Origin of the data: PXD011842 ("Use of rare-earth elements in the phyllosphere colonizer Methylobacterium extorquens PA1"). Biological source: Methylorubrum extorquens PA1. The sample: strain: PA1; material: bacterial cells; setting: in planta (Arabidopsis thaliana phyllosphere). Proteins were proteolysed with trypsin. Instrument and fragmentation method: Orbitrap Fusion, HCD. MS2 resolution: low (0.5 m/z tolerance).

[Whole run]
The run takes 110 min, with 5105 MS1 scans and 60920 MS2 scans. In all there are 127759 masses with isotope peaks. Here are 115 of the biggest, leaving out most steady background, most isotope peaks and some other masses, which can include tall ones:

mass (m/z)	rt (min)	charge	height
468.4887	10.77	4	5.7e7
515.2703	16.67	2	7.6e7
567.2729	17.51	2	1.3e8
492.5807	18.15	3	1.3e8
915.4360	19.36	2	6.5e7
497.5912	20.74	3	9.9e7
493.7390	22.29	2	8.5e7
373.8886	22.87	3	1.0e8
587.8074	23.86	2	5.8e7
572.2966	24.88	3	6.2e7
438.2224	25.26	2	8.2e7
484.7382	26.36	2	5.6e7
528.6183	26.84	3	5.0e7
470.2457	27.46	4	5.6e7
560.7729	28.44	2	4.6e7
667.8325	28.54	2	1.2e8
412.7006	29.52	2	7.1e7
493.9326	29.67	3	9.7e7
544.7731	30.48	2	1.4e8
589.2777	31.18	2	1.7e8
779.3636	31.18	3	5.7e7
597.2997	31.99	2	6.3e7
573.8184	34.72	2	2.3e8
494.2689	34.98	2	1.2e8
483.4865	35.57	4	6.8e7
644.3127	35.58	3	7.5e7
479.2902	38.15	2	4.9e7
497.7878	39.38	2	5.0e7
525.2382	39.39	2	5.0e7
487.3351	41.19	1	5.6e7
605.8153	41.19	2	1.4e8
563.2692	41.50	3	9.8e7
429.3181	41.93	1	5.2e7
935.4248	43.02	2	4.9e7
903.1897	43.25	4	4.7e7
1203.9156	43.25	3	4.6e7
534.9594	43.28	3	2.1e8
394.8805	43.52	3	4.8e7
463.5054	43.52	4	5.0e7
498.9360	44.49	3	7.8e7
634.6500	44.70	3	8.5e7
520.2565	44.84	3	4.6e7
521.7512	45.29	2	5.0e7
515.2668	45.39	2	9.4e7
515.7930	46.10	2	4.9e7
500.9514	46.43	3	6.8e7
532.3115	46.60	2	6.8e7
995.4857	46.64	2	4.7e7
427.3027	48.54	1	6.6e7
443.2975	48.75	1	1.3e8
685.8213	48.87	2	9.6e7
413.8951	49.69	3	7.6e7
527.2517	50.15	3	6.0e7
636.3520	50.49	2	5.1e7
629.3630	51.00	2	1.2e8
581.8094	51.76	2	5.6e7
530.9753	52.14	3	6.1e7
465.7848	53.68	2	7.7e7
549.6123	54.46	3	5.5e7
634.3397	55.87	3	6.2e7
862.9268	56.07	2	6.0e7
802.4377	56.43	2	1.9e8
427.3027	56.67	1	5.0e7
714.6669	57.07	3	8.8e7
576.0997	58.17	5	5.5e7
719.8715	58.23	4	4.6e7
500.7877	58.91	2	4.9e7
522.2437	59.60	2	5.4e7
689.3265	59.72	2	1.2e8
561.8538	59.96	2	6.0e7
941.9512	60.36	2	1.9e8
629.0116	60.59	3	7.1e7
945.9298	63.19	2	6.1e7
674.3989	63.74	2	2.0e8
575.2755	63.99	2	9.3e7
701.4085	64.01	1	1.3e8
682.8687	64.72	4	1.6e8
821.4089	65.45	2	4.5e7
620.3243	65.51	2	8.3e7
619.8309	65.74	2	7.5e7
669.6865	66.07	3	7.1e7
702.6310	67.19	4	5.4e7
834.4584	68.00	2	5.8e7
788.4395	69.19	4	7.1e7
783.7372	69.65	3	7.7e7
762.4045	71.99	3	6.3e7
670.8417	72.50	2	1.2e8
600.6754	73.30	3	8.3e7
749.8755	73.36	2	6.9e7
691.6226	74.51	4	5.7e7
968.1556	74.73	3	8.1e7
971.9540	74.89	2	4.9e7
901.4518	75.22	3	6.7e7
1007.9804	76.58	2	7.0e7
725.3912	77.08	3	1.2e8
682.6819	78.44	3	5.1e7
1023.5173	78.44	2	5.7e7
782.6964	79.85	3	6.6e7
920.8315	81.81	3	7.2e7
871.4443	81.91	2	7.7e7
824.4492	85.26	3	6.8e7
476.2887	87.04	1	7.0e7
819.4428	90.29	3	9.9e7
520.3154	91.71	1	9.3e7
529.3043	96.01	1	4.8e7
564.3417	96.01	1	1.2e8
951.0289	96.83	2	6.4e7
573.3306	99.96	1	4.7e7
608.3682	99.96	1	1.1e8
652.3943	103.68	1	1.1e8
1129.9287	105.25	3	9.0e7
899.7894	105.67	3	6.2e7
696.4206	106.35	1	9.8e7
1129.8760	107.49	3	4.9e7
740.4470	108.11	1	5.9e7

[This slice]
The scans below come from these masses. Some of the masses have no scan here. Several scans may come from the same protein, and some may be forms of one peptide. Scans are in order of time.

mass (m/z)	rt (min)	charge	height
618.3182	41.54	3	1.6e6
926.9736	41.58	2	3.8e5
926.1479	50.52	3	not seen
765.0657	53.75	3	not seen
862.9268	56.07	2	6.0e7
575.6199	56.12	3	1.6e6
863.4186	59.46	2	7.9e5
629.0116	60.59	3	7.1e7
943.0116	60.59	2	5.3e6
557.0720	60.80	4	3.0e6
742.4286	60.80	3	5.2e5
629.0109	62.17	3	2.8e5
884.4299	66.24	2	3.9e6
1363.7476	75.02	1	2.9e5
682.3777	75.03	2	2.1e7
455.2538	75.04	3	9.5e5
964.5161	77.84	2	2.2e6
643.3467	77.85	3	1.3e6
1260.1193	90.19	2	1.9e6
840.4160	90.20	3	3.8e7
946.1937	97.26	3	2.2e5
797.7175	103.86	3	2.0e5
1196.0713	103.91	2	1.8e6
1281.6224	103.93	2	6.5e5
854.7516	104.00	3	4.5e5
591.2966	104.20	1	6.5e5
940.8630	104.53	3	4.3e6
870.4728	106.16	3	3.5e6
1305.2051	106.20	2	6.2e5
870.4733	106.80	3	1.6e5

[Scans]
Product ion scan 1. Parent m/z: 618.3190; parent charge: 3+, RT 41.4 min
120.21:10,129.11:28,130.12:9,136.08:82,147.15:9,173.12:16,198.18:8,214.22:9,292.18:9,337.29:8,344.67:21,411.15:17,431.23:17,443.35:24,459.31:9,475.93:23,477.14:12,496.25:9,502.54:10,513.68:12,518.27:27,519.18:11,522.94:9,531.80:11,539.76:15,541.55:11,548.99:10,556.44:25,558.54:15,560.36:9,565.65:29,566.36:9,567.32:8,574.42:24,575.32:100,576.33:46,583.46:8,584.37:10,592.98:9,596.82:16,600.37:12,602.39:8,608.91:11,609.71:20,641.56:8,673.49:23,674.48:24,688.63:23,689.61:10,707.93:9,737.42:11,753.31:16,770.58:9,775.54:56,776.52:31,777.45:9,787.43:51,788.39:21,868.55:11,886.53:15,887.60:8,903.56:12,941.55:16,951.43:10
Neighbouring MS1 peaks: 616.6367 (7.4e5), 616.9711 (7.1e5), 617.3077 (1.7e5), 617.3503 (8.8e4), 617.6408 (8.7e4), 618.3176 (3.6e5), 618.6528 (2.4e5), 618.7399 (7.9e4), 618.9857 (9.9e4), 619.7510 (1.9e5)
Best candidate: KDTGTGLNYQSIGSGGGIK, confident, 99%
From: Phosphate-binding protein PstS (Mchl_5180, B7KV03, Methylorubrum extorquens)
Peak assignments: 575.32 is y7, 136.08 is immonium Y, 775.54 is y9, 787.43 is b8, 576.33 is y7 13C, 776.52 is y9 13C, 129.11 is y1-18, 518.27 is y6, 475.93 is b9^2, 688.63 is y8, 673.49 is b7, 788.39 is b8 13C, 431.23 is y5, 173.12 is b3^2, 539.76 is b10^2, 903.56 is y10, 519.18 is y6 13C, 689.61 is y8 13C, 560.36 is b6, 147.15 is y1, 583.46 is b11^2, 337.29 is b7^2

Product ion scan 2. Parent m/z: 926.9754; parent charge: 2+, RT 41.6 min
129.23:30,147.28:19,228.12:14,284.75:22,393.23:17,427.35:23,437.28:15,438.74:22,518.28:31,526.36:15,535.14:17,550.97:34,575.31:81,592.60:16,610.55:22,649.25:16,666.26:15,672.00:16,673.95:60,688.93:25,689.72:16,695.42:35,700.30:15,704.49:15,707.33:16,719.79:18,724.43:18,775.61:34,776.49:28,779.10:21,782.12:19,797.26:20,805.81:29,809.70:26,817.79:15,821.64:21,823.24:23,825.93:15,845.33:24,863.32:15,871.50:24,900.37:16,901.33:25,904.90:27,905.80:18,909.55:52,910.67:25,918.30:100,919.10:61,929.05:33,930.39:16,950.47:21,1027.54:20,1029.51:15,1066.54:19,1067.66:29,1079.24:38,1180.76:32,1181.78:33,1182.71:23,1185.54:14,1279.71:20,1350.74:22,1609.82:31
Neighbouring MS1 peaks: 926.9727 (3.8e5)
The same neutral mass as scan 1, in a different charge state and at about the same time. Shared peaks include that scan's y6, y7 and y9.
Best candidate: KDTGTGLNYQSIGSGGGIK, confident, 99%
From: Phosphate-binding protein PstS (Mchl_5180, B7KV03, Methylorubrum extorquens)
Peak assignments: 918.30 is p-18^2, 575.31 is y7, 775.61 is y9, 1180.76 is y12, 518.28 is y6, 1609.82 is y17, 1350.74 is y14, 950.47 is b9, 1066.54 is y11

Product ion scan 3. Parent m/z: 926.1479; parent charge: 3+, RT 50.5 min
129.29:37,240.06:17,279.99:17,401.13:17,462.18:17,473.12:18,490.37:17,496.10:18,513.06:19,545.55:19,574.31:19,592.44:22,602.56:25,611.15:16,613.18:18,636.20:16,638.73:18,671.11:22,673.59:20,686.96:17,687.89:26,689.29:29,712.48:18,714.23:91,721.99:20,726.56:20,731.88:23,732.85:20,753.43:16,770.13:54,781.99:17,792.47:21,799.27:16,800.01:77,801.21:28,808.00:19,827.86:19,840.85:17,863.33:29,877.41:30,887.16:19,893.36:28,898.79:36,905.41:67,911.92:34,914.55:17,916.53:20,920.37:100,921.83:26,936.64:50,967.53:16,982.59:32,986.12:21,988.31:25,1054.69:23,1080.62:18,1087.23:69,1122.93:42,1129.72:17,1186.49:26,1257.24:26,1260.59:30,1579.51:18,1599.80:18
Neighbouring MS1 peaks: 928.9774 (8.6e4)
Best candidate: KEFGAATTVSWPVGQGGKGNEGVTATVK, fairly confident, 90%
From: Phosphate-binding protein PstS (Mchl_5180, B7KV03, Methylorubrum extorquens)
Peak assignments: 920.37 is p-18^3, 800.01 is y17^2, 1087.23 is y22^2, 905.41 is b9, 936.64 is y19^2, 1122.93 is y23^2, 129.29 is y1-18 or b2^2, 1260.59 is y26^2, 893.36 is y18^2, 687.89 is b13^2, 1257.24 is b26-18^2, 1186.49 is y25^2, 986.12 is y20^2, 673.59 is y14^2, 462.18 is b4, 1129.72 is b23^2, 240.06 is b2-18, 753.43 is b23^3

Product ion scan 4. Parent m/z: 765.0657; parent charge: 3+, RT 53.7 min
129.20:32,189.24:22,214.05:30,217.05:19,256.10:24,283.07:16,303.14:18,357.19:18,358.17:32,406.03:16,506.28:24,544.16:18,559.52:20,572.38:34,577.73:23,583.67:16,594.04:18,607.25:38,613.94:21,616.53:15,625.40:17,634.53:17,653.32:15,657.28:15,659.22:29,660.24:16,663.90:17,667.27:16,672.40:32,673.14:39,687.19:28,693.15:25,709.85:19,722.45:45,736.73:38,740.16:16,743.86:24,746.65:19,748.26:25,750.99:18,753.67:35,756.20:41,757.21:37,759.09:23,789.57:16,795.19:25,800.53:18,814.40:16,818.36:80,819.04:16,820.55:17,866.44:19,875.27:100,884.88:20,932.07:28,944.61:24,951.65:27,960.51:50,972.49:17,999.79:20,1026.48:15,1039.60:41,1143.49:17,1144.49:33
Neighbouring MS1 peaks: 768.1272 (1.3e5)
Best candidate: DTGTGLNYQSIGSGGGIKQIQAK, fairly confident, 90%
From: Phosphate-binding protein PstS (Mchl_5180, B7KV03, Methylorubrum extorquens)
Peak assignments: 875.27 is y17^2, 818.36 is y16^2, 960.51 is y19^2, 736.73 is y15^2, 572.38 is y12^2, 672.40 is y14^2, 129.20 is y1-18, 659.22 is b7, 693.15 is y21^3, 256.10 is b3-18, 759.09 is p-18^3, 999.79 is y10, 217.05 is b2, 357.19 is b4-18 or y11-18^3, 544.16 is y11^2, 1143.49 is y12, 667.27 is b14-18^2, 660.24 is b7 13C

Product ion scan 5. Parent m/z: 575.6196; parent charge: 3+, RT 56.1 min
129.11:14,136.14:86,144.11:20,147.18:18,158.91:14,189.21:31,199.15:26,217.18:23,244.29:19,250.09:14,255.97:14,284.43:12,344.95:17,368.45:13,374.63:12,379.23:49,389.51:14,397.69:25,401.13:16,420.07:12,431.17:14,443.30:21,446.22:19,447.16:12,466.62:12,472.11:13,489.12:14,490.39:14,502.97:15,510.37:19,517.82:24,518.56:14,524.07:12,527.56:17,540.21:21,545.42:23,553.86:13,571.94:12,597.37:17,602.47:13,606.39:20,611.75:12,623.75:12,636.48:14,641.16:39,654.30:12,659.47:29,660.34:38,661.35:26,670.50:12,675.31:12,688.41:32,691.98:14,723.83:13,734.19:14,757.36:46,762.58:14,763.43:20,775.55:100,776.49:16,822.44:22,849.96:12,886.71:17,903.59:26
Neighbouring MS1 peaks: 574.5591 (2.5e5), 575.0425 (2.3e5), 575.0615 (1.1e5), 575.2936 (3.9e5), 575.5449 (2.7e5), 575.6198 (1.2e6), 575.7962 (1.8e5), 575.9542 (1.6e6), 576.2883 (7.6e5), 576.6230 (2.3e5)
Against scan 1, the neutral mass is about 128.10 Da lighter. Shared peaks include scan 1's y1, y5, y6, y8, y9 and y10. Shifted by that mass: scan 1's b7 to 545.42 (b6 here), b8 to 659.47 (b7 here).
Best candidate: DTGTGLNYQSIGSGGGIK, confident, 99%
From: Phosphate-binding protein PstS (Mchl_5180, B7KV03, Methylorubrum extorquens)
Peak assignments: 775.55 is y9, 136.14 is immonium Y, 688.41 is y8, 189.21 is a2, 659.47 is b7, 199.15 is b2-18, 903.59 is y10, 545.42 is b6, 217.18 is b2, 822.44 is b8, 147.18 is y1, 344.95 is y8^2, 776.49 is y9 13C, 431.17 is y5, 518.56 is y6, 670.50 is y8-18

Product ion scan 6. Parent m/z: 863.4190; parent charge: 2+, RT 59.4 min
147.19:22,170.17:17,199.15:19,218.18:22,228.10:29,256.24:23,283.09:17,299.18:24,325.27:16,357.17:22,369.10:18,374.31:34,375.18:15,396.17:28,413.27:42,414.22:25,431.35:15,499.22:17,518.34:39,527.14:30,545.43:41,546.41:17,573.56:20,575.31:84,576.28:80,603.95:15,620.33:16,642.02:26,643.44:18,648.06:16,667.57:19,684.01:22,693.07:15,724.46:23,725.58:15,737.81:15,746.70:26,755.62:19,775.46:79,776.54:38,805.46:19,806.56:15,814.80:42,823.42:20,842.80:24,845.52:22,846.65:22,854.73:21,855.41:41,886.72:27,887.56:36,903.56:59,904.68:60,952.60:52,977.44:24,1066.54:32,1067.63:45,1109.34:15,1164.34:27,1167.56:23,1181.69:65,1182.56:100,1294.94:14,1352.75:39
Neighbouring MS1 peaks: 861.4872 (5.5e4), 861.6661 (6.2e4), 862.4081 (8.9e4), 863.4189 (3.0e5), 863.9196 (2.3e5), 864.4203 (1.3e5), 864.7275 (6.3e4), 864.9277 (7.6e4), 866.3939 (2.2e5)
Relative to scan 5, the neutral mass is about 0.99 Da heavier. Shared peaks include that scan's b6, y1, y5, y6, y9 and y10.
Best candidate: DTGTGLN(+0.98)YQSIGSGGGIK, leaning, 75% / DTGTGLNYQ(+0.98)SIGSGGGIK, doubtful, 10%
From: Phosphate-binding protein PstS (Mchl_5180, B7KV03, Methylorubrum extorquens)
Peak assignments under the best match: 575.31 is y7, 775.46 is y9, 1181.69 is y12, 903.56 is y10, 413.27 is y5-18, 545.43 is b6, 1352.75 is b14, 518.34 is y6, 776.54 is y9 13C, 374.31 is y4, 1066.54 is y11, 299.18 is y3-18, 256.24 is b3-18, 357.17 is b4-18, 147.19 is y1, 854.73 is p-18^2, 823.42 is b8, 805.46 is b8-18, 199.15 is b2-18, 755.62 is y16^2, 667.57 is y14-18^2, 643.44 is b7-17, 546.41 is b6 13C, 648.06 is y13^2, 431.35 is y5, 375.18 is b4

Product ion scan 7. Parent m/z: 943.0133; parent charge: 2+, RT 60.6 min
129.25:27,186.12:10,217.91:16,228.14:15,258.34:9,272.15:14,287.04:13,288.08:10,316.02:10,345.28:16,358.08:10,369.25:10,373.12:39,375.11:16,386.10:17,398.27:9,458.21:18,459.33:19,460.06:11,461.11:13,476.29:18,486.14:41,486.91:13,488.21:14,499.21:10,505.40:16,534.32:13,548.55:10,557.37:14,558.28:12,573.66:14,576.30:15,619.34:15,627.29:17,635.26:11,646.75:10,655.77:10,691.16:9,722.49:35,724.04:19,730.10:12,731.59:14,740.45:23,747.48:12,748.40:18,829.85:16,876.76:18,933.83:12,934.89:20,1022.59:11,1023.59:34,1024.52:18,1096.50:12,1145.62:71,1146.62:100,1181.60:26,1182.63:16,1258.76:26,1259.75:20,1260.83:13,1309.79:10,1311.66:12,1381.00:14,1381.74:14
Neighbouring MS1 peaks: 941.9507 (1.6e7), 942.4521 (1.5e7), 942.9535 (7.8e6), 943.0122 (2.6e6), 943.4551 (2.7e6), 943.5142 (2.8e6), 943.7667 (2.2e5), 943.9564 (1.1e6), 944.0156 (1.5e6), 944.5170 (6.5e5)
Best candidate: LNDGVKLPDANITPVYR, confident, 99%
From: Phosphate-binding protein PstS (Mchl_5180, B7KV03, Methylorubrum extorquens)
Peak assignments: 1145.62 is y10, 722.49 is b7-18, 1023.59 is b10, 1258.76 is y11, 740.45 is b7, 1259.75 is y11 13C, 748.40 is y6, 1024.52 is b10 13C, 627.29 is b6, 228.14 is b2, 534.32 is y4, 635.26 is y5, 499.21 is b5

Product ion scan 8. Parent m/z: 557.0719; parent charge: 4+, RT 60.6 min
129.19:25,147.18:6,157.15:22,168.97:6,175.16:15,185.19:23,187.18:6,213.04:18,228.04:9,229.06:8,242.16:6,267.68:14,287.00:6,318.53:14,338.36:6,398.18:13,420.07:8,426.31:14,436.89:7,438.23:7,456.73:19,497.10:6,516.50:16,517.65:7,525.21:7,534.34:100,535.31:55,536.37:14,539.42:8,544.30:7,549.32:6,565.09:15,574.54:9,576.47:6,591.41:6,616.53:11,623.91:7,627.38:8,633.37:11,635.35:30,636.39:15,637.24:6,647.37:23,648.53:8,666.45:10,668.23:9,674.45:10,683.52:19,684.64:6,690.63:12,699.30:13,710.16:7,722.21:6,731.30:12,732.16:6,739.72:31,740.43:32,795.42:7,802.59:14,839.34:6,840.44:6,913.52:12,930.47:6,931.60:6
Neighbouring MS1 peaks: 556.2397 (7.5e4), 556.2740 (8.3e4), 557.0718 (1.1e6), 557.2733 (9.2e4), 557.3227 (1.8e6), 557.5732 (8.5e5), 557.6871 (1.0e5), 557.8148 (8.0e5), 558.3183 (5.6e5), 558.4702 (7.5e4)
Best candidate: IVKLNDGVKLPDANITPVYR, confident, 99%
From: Phosphate-binding protein PstS (Mchl_5180, B7KV03, Methylorubrum extorquens)
Peak assignments: 534.34 is y4, 740.43 is b7, 739.72 is b14^2, 635.35 is y5, 647.37 is b12^2, 185.19 is a2, 157.15 is y1-18, 683.52 is b6, 213.04 is b2, 175.16 is y1, 636.39 is y5 13C, 267.68 is y4^2, 684.64 is b6 13C

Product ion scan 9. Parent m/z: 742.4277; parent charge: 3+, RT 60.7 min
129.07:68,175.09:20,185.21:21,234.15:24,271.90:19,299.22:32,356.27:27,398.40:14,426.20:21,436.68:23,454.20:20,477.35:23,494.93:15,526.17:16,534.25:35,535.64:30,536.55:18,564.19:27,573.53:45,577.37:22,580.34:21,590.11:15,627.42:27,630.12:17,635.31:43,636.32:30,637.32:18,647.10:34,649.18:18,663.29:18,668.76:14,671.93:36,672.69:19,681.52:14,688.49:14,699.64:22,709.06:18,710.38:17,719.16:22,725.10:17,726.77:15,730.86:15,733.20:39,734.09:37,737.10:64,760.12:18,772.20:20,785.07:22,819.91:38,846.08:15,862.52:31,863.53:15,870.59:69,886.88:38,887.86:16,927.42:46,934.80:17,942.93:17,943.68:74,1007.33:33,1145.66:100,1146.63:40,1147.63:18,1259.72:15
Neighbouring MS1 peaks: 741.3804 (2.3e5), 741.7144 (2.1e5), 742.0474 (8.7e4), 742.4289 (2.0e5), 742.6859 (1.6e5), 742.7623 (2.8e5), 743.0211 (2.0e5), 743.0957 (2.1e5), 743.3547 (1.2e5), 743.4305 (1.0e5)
The same neutral mass as scan 8, in a different charge state and at about the same time. Recurring here: that scan's b12^2, y1, y4 and y5.
Best candidate: IVKLNDGVKLPDANITPVYR, confident, 99%
From: Phosphate-binding protein PstS (Mchl_5180, B7KV03, Methylorubrum extorquens)
Peak assignments: 1145.66 is y10, 573.53 is y10^2, 635.31 is y5, 1146.63 is y10 13C, 886.88 is y16^2, 671.93 is y18^3, 534.25 is y4, 647.10 is b12^2, 1007.33 is y18^2, 862.52 is y7, 185.21 is a2, 580.34 is b11-18^2, 772.20 is y14^2, 175.09 is y1, 454.20 is b4, 942.93 is y17^2, 630.12 is y11^2 or b18^3, 863.53 is y7 13C

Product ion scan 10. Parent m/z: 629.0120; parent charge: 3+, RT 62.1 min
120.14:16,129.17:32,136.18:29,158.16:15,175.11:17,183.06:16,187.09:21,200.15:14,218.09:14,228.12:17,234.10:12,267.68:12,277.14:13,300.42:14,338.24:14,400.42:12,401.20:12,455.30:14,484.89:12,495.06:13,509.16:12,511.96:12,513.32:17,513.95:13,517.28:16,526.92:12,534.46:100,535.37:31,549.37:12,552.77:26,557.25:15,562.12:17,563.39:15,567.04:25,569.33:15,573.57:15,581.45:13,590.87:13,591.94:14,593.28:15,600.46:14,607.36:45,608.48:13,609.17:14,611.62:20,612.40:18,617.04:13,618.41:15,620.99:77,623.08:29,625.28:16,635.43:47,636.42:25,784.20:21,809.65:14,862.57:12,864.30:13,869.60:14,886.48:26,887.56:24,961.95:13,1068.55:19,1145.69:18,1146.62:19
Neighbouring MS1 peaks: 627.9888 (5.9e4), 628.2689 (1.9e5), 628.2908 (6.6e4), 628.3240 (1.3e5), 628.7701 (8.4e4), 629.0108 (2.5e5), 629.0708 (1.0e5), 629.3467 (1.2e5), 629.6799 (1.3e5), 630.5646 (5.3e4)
The same neutral mass as scan 7, in a different charge state, but 2 min later. Shared peaks include that scan's b2, y4, y5 and y10.
Best candidate: LNDGVKLPDANITPVYR, confident, 99%
From: Phosphate-binding protein PstS (Mchl_5180, B7KV03, Methylorubrum extorquens)
Peak assignments: 534.46 is y4, 620.99 is y11-18^2, 635.43 is y5, 535.37 is y4 13C, 136.18 is immonium Y, 623.08 is p-18^3, 886.48 is y16^2, 636.42 is y5 13C, 1145.69 is y10, 175.11 is y1, 228.12 is b2, 569.33 is b11^2, 618.41 is y5-17, 158.16 is y1-17, 573.57 is y10^2, 200.15 is a2, 338.24 is y2, 617.04 is b12-18^2, 862.57 is y7, 400.42 is b4

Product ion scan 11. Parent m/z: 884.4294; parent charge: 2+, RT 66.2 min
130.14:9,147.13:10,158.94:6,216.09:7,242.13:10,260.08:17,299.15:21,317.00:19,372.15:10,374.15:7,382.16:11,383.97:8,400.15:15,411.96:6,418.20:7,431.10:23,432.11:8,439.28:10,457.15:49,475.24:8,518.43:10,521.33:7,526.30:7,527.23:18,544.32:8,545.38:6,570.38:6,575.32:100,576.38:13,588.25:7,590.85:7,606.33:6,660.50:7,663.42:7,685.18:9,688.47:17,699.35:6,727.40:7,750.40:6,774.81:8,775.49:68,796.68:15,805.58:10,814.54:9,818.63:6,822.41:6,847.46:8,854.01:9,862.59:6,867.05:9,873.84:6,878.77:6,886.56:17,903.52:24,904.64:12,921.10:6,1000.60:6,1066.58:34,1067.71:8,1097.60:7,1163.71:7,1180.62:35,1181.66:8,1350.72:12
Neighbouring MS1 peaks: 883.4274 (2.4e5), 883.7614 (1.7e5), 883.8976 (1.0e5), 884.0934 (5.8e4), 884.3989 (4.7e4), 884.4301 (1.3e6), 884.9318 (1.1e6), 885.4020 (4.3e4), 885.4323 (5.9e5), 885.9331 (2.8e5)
Compared with scan 5, the neutral mass is about 43.01 Da heavier. Shared peaks include scan 5's y1, y6, y8, y9 and y10. Shifted by that mass: scan 5's b2 to 260.08, b6 to 588.25.
Best candidate: (+43.01)-DTGTGLNYQSIGSGGGIK, leaning, 80%
From: Phosphate-binding protein PstS (Mchl_5180, B7KV03, Methylorubrum extorquens), if the peptide is right
Peak assignments: 575.32 is y7, 775.49 is y9, 457.15 is b5-18, 1180.62 is y12, 1066.58 is y11, 903.52 is y10, 299.15 is b3-18, 317.00 is b3, 886.56 is y10-17, 688.47 is y8, 260.08 is b2, 400.15 is b4-18, 576.38 is y7 13C, 904.64 is y10 13C, 1350.72 is y14, 518.43 is y6, 805.58 is y17^2, 147.13 is y1, 242.13 is b2-18, 685.18 is b7-17, 130.14 is y1-17, 1067.71 is y11 13C, 1181.66 is y12 13C, 847.46 is b8-18, 475.24 is b5, 418.20 is b4, 590.85 is y12^2, 374.15 is y4, 1163.71 is y12-17, 588.25 is b6, 570.38 is b6-18, 158.94 is b1

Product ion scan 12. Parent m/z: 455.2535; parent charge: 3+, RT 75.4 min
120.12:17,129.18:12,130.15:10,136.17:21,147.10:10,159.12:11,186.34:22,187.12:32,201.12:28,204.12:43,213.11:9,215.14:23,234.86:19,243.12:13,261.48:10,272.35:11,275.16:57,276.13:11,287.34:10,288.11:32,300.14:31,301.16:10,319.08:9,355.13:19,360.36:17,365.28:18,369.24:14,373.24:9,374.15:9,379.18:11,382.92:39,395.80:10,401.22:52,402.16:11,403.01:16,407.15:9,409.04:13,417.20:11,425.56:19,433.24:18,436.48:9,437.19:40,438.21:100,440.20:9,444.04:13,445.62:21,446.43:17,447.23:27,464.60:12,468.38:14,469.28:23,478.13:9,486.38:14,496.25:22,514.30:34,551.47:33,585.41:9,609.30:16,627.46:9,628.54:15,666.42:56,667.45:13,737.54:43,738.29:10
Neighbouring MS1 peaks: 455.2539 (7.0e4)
Best candidate: LTGELLADIYAGK, confident, 99%
From: Phosphate-binding protein PstS (Mchl_5180, B7KV03, Methylorubrum extorquens)
Peak assignments: 438.21 is y4, 275.16 is y3, 666.42 is y6, 401.22 is b4, 204.12 is y2, 737.54 is y7, 514.30 is b5, 551.47 is y5, 187.12 is a2, 215.14 is b2, 496.25 is b5-18, 136.17 is immonium Y, 369.24 is y7^2, 667.45 is y6 13C, 402.16 is b4 13C, 147.10 is y1, 373.24 is a4, 407.15 is b8^2, 627.46 is b6

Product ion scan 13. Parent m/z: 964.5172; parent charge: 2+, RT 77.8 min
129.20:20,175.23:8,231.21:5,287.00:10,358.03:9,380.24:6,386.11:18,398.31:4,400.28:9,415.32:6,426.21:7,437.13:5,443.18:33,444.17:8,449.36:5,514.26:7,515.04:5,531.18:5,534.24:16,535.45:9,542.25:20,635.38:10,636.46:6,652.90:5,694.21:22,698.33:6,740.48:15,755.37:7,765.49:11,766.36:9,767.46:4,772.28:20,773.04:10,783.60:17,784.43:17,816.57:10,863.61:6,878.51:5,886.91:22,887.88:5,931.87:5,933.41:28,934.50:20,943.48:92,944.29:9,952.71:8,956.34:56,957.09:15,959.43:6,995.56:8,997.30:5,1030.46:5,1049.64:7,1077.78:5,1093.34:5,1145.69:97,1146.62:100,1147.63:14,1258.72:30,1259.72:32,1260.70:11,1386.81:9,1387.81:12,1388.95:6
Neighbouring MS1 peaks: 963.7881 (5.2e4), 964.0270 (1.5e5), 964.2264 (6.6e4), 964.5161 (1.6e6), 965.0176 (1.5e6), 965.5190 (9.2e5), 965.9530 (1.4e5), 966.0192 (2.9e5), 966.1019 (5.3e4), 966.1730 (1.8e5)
Relative to scan 10, the neutral mass is about 43.01 Da heavier. Shared peaks include scan 10's y1, y4, y5, y10 and y16^2. Moved by the same mass: scan 10's b4 to 443.18.
Best candidate: (+43.01)-LNDGVKLPDANITPVYR, fairly confident, 90%
From: Phosphate-binding protein PstS (Mchl_5180, B7KV03, Methylorubrum extorquens)
Peak assignments: 1145.69 is y10, 956.34 is p-17^2, 443.18 is b4, 1258.72 is y11, 933.41 is y8, 886.91 is y16^2, 694.21 is y12^2, 542.25 is b5, 772.28 is y14^2, 129.20 is a1, 934.50 is y8 13C, 386.11 is b3, 783.60 is b7, 534.24 is y4, 765.49 is b7-18, 635.38 is y5, 358.03 is a3, 1386.81 is y12, 995.56 is b9, 444.17 is b4 13C, 175.23 is y1, 1049.64 is b10-17, 426.21 is b4-17, 514.26 is a5, 755.37 is a7, 863.61 is b8-17, 415.32 is a4, 437.13 is y3, 1030.46 is y9-18

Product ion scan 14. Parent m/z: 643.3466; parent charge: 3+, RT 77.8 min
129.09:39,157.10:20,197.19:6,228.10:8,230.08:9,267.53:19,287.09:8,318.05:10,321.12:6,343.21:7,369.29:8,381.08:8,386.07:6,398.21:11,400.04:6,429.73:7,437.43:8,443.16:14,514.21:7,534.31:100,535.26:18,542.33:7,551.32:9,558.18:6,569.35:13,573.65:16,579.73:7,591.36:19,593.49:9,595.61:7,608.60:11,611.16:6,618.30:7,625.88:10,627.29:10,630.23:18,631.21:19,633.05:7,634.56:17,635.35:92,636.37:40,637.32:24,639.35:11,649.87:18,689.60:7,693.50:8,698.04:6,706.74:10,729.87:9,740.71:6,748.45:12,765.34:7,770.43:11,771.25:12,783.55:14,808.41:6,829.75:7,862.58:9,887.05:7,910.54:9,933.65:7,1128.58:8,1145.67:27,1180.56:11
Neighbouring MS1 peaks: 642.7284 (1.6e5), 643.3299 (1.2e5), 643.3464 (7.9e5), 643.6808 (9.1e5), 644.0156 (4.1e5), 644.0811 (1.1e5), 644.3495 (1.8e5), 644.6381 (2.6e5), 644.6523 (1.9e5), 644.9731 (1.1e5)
The same neutral mass as scan 13, in a different charge state and at about the same time. The peaks in common include scan 13's b3, b4, b5, b7, y4, y5, y8 and y10.
Best candidate: (+43.01)-LNDGVKLPDANITPVYR, fairly confident, 85%
From: Phosphate-binding protein PstS (Mchl_5180, B7KV03, Methylorubrum extorquens)
Peak assignments: 534.31 is y4, 635.35 is y5, 636.37 is y5 13C, 129.09 is a1, 1145.67 is y10, 157.10 is b1, 630.23 is y11^2, 535.26 is y4 13C, 573.65 is y10^2, 443.16 is b4, 783.55 is b7, 748.45 is y6, 1180.56 is b11, 862.58 is y7, 1128.58 is y10-17, 765.34 is b7-18, 542.33 is b5, 829.75 is y15^2, 933.65 is y8, 618.30 is y5-17, 321.12 is y2-17, 386.07 is b3, 698.04 is b13^2

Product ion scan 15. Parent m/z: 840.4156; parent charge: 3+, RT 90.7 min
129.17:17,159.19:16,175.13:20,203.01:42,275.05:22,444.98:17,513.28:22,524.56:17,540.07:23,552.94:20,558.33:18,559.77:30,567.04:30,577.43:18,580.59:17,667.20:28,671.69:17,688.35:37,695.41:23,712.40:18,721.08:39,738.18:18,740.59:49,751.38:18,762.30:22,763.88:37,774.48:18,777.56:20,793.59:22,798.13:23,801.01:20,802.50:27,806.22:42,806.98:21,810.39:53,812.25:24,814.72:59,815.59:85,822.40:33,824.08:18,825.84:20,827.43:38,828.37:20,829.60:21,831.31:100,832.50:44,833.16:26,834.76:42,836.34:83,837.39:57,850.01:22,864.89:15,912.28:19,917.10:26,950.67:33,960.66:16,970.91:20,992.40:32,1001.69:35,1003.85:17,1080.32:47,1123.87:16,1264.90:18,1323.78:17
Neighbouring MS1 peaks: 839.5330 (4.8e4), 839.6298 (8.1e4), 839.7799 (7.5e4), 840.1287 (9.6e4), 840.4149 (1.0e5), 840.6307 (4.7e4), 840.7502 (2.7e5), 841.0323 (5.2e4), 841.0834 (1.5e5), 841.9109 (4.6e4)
Best candidate: SDASGTTNIFTTYLSSVSEPWKK, confident, 99%
From: Phosphate-binding protein PstS (Mchl_5180, B7KV03, Methylorubrum extorquens)
Peak assignments: 1080.32 is y19^2, 834.76 is p-18^3, 203.01 is b2, 763.88 is y13^2, 950.67 is y16^2, 917.10 is b18^2, 275.05 is y2, 175.13 is a2, 824.08 is b16^2, 558.33 is y4, 774.48 is y6, 1323.78 is y11, 524.56 is y9^2, 159.19 is immonium W, 960.66 is y8, 1123.87 is y20^2

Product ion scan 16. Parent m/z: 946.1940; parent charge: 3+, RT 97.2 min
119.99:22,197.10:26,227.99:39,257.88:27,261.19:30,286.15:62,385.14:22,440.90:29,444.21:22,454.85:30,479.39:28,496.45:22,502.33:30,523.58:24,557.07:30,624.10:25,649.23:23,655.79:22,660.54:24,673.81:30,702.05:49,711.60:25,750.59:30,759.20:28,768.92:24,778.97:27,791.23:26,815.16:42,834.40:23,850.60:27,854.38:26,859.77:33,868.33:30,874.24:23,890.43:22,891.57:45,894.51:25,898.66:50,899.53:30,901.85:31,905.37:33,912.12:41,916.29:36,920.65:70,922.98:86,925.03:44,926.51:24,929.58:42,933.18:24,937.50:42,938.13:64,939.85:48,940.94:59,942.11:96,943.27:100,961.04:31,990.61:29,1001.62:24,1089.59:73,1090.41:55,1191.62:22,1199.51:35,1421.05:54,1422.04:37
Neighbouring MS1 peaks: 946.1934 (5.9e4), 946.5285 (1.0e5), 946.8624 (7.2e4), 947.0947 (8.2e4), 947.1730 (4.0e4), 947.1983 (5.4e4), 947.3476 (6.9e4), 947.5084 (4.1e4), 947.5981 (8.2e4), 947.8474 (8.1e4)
Best candidate: DGLVQFPTVM(+15.99)GGVVPVINVPGIEAGKVK, fairly confident, 90%
From: Phosphate-binding protein PstS (Mchl_5180, B7KV03, Methylorubrum extorquens)
Peak assignments: 1089.59 is y22^2, 920.65 is b18^2, 286.15 is b3, 1421.05 is y14, 898.66 is y9, 1422.04 is y14 13C, 899.53 is y9 13C, 502.33 is y5, 479.39 is b9^2, 660.54 is b6 or y20^3, 119.99 is immonium F, 385.14 is b4, 496.45 is b5-17

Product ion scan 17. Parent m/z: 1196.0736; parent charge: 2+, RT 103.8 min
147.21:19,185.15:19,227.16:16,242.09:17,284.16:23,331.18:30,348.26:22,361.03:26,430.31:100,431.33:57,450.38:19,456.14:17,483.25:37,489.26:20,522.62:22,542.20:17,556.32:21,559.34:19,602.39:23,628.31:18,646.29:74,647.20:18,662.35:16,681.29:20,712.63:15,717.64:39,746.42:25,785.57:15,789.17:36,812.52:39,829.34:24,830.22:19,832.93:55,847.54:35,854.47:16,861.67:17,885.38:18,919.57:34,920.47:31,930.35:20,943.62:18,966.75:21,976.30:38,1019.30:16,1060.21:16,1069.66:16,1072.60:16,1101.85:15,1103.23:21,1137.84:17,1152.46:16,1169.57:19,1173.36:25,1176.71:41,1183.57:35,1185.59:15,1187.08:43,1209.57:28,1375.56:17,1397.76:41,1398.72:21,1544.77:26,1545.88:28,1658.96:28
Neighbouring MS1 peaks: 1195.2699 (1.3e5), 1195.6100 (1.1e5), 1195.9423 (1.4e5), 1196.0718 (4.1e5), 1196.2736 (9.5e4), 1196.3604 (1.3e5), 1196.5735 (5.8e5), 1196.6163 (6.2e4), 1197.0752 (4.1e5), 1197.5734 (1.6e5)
Against scan 15, the neutral mass is about 128.09 Da lighter. Shifted by that mass: scan 15's y2 to 147.21 (y1 here), y4 to 430.31 (y3 here), y6 to 646.29 (y5 here).
Best candidate: SDASGTTNIFTTYLSSVSEPWK, fairly confident, 90%
From: Phosphate-binding protein PstS (Mchl_5180, B7KV03, Methylorubrum extorquens)
Peak assignments: 430.31 is y3, 646.29 is y5, 1187.08 is p-18^2, 1397.76 is y12, 976.30 is b10-18, 847.54 is b9, 919.57 is y8, 1545.88 is y13 13C, 361.03 is b4, 1544.77 is y13, 829.34 is b9-18, 602.39 is b7-18, 1398.72 is y12 13C, 559.34 is y4, 147.21 is y1, 185.15 is b2-18, 647.20 is y5 13C, 628.31 is y5-18

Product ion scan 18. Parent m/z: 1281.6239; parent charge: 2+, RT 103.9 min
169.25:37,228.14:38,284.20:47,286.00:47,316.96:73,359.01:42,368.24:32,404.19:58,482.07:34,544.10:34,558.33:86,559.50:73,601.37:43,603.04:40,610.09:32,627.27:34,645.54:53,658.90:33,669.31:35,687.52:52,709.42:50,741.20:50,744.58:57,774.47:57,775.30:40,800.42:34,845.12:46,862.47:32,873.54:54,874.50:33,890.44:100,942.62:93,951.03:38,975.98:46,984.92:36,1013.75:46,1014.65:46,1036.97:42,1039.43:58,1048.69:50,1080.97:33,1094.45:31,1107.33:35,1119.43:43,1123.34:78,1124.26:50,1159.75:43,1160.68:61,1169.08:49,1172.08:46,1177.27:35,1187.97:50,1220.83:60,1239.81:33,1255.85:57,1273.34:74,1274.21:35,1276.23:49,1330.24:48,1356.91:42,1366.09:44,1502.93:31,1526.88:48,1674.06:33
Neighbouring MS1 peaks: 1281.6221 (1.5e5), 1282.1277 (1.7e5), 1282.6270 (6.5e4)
Best candidate: (+43.01)-SDASGTTNIFTTYLSSVSEPWKK, tentative, 40%
From: Phosphate-binding protein PstS (Mchl_5180, B7KV03, Methylorubrum extorquens), if the peptide is right
Peak assignments: 890.44 is b9, 558.33 is y4, 1160.68 is y10, 404.19 is b4, 774.47 is y6, 873.54 is y7, 687.52 is y5, 228.14 is b2-18, 874.50 is y7 13C

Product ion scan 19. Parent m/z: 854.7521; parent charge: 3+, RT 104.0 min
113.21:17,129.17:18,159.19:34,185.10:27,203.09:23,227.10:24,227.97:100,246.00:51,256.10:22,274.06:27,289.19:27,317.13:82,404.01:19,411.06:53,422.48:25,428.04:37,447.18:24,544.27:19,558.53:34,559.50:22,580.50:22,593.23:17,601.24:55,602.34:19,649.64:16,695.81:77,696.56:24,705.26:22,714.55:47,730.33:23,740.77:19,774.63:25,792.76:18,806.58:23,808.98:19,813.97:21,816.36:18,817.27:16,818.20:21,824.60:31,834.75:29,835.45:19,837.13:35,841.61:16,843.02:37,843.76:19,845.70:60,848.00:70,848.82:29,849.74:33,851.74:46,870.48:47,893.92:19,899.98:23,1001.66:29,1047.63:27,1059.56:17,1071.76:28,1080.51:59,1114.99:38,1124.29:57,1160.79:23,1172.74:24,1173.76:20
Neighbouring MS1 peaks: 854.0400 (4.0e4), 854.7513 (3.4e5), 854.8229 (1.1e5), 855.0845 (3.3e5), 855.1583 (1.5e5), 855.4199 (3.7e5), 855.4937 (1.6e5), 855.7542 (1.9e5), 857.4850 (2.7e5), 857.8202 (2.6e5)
Best candidate: (+43.01)-SDASGTTNIFTTYLSSVSEPWKK, tentative, 40%
From: Phosphate-binding protein PstS (Mchl_5180, B7KV03, Methylorubrum extorquens), if the peptide is right
Peak assignments: 317.13 is b3, 845.70 is b16^2, 1080.51 is y19^2, 246.00 is b2, 837.13 is y14^2, 558.53 is y4 or y14^3, 159.19 is immonium W, 289.19 is a3, 1047.63 is y9, 774.63 is y6, 1160.79 is y10, 404.01 is b4, 893.92 is y15^2, 544.27 is b6-18

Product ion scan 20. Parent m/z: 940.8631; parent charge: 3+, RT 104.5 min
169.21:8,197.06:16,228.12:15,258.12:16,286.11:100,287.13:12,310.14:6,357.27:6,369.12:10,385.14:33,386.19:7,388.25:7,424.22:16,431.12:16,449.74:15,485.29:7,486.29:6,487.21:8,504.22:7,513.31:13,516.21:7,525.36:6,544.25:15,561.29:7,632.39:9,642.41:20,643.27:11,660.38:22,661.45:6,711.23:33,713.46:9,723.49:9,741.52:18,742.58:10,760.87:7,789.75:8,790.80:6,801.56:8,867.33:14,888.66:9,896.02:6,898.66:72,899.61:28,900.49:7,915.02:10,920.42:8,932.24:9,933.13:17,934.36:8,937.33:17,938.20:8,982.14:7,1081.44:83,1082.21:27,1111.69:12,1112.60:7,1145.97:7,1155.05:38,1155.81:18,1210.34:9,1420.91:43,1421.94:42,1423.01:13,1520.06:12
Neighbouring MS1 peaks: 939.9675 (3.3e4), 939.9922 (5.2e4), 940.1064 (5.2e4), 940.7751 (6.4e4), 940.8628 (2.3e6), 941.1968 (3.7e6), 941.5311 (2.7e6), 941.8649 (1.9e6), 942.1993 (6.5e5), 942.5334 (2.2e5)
Relative to scan 16, this peptide measures about 15.99 Da lighter. The peaks in common include scan 16's b3, b4, y9 and y14. Moved by the same mass, divided by the ion's charge: that scan's y22^2 to 1081.44.
Best candidate: DGLVQFPTVMGGVVPVINVPGIEAGKVK, confident, 99%
From: Phosphate-binding protein PstS (Mchl_5180, B7KV03, Methylorubrum extorquens)
Peak assignments: 286.11 is b3, 1081.44 is y22^2, 898.66 is y9, 1420.91 is y14, 1421.94 is y14 13C, 1155.05 is y23^2, 385.14 is b4, 711.23 is y14^2, 899.61 is y9 13C, 660.38 is b6, 642.41 is b6-18, 431.12 is y4, 258.12 is a3, 449.74 is y9^2, 228.12 is y2-18, 867.33 is y18^2, 513.31 is b5, 1111.69 is y11, 1520.06 is y15, 643.27 is b6-18 13C, 632.39 is a6, 801.56 is y8, 982.14 is y20^2, 760.87 is y15^2, 386.19 is b4 13C, 1112.60 is y11 13C, 661.45 is b6 13C

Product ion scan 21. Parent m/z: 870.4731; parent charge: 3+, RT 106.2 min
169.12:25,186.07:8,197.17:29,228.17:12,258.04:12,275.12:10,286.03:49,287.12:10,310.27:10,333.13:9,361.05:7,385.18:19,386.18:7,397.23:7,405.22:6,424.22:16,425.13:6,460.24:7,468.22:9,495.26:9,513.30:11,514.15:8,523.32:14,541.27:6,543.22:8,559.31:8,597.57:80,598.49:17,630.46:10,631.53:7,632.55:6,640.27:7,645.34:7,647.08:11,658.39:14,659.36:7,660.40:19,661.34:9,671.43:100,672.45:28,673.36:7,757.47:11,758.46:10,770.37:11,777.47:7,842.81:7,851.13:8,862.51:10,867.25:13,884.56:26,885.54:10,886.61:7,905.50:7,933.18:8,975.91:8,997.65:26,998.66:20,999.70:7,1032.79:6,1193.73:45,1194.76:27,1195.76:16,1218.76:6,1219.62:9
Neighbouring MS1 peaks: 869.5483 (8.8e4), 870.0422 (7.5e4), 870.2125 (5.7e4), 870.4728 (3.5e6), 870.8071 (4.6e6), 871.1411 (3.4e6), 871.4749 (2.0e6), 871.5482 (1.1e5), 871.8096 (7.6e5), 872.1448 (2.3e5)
Relative to scan 16, this peptide measures about 227.16 Da lighter. Recurring here: that scan's b3 and b4. Moved by the same mass, divided by the ion's charge: that scan's y5 to 275.12 (y3 here), y9 to 671.43 (y7 here), y14 to 1193.73 (y12 here), y22^2 to 975.91 (y20^2 here).
Best candidate: DGLVQFPTVM(+15.99)GGVVPVINVPGIEAGK, confident, 99%
From: Phosphate-binding protein PstS (Mchl_5180, B7KV03, Methylorubrum extorquens)
Peak assignments: 671.43 is y7, 597.57 is y12^2, 286.03 is b3, 1193.73 is y12, 672.45 is y7 13C, 1194.76 is y12 13C, 997.65 is y10, 884.56 is y9, 998.66 is y10 13C, 660.40 is b6, 385.18 is b4, 757.47 is b7, 770.37 is y8, 513.30 is b5, 647.08 is y13^2, 885.54 is y9 13C, 275.12 is y3, 495.26 is b5-18, 1219.62 is y24^2, 661.34 is b6 13C, 975.91 is y20^2, 1218.76 is b12

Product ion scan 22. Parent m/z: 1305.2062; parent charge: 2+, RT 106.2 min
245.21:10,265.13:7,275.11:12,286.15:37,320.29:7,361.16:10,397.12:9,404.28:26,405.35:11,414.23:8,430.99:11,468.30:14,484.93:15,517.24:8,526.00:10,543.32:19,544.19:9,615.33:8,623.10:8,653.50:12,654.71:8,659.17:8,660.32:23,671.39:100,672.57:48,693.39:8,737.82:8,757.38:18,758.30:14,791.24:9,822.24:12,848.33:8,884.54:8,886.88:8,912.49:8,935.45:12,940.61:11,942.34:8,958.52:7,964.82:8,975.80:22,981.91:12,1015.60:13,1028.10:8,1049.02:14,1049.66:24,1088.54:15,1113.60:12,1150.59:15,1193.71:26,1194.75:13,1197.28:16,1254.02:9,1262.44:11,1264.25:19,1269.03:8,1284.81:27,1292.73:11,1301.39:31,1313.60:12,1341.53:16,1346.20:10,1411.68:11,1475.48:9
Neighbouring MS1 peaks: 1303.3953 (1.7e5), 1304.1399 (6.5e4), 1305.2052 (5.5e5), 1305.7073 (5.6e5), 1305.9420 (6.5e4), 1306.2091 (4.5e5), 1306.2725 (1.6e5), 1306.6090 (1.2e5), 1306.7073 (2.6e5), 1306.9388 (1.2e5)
Same neutral mass as scan 21, in a different charge state and at about the same time. Recurring here: that scan's b3, b6, b7, y3, y7, y9, y12 and y20^2.
Best candidate: DGLVQFPTVM(+15.99)GGVVPVINVPGIEAGK, fairly confident, 90%
From: Phosphate-binding protein PstS (Mchl_5180, B7KV03, Methylorubrum extorquens)
Peak assignments: 671.39 is y7, 672.57 is y7 13C, 286.15 is b3, 404.28 is y4, 1193.71 is y12, 660.32 is b6, 975.80 is y20^2, 757.38 is b7, 1049.02 is y21^2, 1194.75 is y12 13C, 275.11 is y3, 940.61 is b9-17, 1292.73 is y13, 884.54 is y9, 517.24 is y5

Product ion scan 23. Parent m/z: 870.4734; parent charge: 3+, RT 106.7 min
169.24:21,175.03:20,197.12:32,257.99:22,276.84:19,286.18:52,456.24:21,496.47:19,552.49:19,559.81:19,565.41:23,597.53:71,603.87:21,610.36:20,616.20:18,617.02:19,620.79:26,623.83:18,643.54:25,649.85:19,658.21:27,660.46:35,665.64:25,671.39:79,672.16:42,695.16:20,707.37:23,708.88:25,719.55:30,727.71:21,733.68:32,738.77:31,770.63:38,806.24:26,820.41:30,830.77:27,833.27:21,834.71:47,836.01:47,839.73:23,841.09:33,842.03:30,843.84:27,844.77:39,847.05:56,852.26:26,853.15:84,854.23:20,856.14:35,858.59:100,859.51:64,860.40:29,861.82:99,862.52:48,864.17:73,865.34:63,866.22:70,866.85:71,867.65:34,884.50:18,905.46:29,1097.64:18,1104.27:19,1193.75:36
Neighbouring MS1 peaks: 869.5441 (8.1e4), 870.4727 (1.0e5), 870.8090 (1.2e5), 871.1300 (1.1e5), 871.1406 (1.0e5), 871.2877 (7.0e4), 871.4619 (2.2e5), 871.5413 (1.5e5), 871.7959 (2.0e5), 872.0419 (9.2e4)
Same neutral mass as scan 22, at another charge and at about the same time. The peaks in common include scan 22's b3, b6, y7, y9 and y12.
Best candidate: DGLVQFPTVM(+15.99)GGVVPVINVPGIEAGK, fairly confident, 90%
From: Phosphate-binding protein PstS (Mchl_5180, B7KV03, Methylorubrum extorquens)
Peak assignments: 858.59 is b8, 671.39 is y7, 597.53 is y12^2, 859.51 is b8 13C, 286.18 is b3, 770.63 is y8, 1193.75 is y12, 660.46 is b6, 708.88 is b14^2, 884.50 is y9

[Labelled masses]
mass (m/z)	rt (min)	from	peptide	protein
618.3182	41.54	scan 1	KDTGTGLNYQSIGSGGGIK	Phosphate-binding protein PstS (B7KV03)
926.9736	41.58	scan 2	KDTGTGLNYQSIGSGGGIK	Phosphate-binding protein PstS (B7KV03)
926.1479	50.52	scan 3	KEFGAATTVSWPVGQGGKGNEGVTATVK	Phosphate-binding protein PstS (B7KV03)
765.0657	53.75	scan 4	DTGTGLNYQSIGSGGGIKQIQAK	Phosphate-binding protein PstS (B7KV03)
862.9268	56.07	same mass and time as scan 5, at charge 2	DTGTGLNYQSIGSGGGIK	Phosphate-binding protein PstS (B7KV03)
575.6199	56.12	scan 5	DTGTGLNYQSIGSGGGIK	Phosphate-binding protein PstS (B7KV03)
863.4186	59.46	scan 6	DTGTGLN(+0.98)YQSIGSGGGIK (site uncertain)	Phosphate-binding protein PstS (B7KV03)
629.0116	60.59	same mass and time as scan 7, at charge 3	LNDGVKLPDANITPVYR	Phosphate-binding protein PstS (B7KV03)
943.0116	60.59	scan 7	LNDGVKLPDANITPVYR	Phosphate-binding protein PstS (B7KV03)
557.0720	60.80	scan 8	IVKLNDGVKLPDANITPVYR	Phosphate-binding protein PstS (B7KV03)
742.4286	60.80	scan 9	IVKLNDGVKLPDANITPVYR	Phosphate-binding protein PstS (B7KV03)
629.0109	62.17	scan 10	LNDGVKLPDANITPVYR	Phosphate-binding protein PstS (B7KV03)
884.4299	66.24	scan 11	(+43.01)-DTGTGLNYQSIGSGGGIK (uncertain)	Phosphate-binding protein PstS (B7KV03), if the peptide is right
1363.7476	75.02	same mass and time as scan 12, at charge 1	LTGELLADIYAGK	Phosphate-binding protein PstS (B7KV03)
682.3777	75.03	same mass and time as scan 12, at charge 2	LTGELLADIYAGK	Phosphate-binding protein PstS (B7KV03)
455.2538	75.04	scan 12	LTGELLADIYAGK	Phosphate-binding protein PstS (B7KV03)
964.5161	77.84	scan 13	(+43.01)-LNDGVKLPDANITPVYR	Phosphate-binding protein PstS (B7KV03)
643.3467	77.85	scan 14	(+43.01)-LNDGVKLPDANITPVYR	Phosphate-binding protein PstS (B7KV03)
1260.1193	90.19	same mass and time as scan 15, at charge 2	SDASGTTNIFTTYLSSVSEPWKK	Phosphate-binding protein PstS (B7KV03)
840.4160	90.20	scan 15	SDASGTTNIFTTYLSSVSEPWKK	Phosphate-binding protein PstS (B7KV03)
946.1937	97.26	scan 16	DGLVQFPTVM(+15.99)GGVVPVINVPGIEAGKVK	Phosphate-binding protein PstS (B7KV03)
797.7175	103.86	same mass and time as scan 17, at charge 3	SDASGTTNIFTTYLSSVSEPWK	Phosphate-binding protein PstS (B7KV03)
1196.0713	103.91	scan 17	SDASGTTNIFTTYLSSVSEPWK	Phosphate-binding protein PstS (B7KV03)
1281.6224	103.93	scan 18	(+43.01)-SDASGTTNIFTTYLSSVSEPWKK (only a guess)	Phosphate-binding protein PstS (B7KV03), if the peptide is right
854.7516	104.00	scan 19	(+43.01)-SDASGTTNIFTTYLSSVSEPWKK (only a guess)	Phosphate-binding protein PstS (B7KV03), if the peptide is right
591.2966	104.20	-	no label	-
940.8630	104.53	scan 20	DGLVQFPTVMGGVVPVINVPGIEAGKVK	Phosphate-binding protein PstS (B7KV03)
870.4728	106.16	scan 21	DGLVQFPTVM(+15.99)GGVVPVINVPGIEAGK	Phosphate-binding protein PstS (B7KV03)
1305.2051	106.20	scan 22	DGLVQFPTVM(+15.99)GGVVPVINVPGIEAGK	Phosphate-binding protein PstS (B7KV03)
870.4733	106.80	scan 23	DGLVQFPTVM(+15.99)GGVVPVINVPGIEAGK	Phosphate-binding protein PstS (B7KV03)

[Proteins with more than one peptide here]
- Scans 1, 2, 3, 4, 5, 6, 7, 8, 9, 10, 12, 13, 14, 15, 16, 17, 20, 21, 22 and 23: 11 peptides of Phosphate-binding protein PstS (Mchl_5180, B7KV03, Methylorubrum extorquens). These scans cover residues 47-70, 89-129 and 138-207 of its 346 residues. Scans 11, 18 and 19 may belong here too.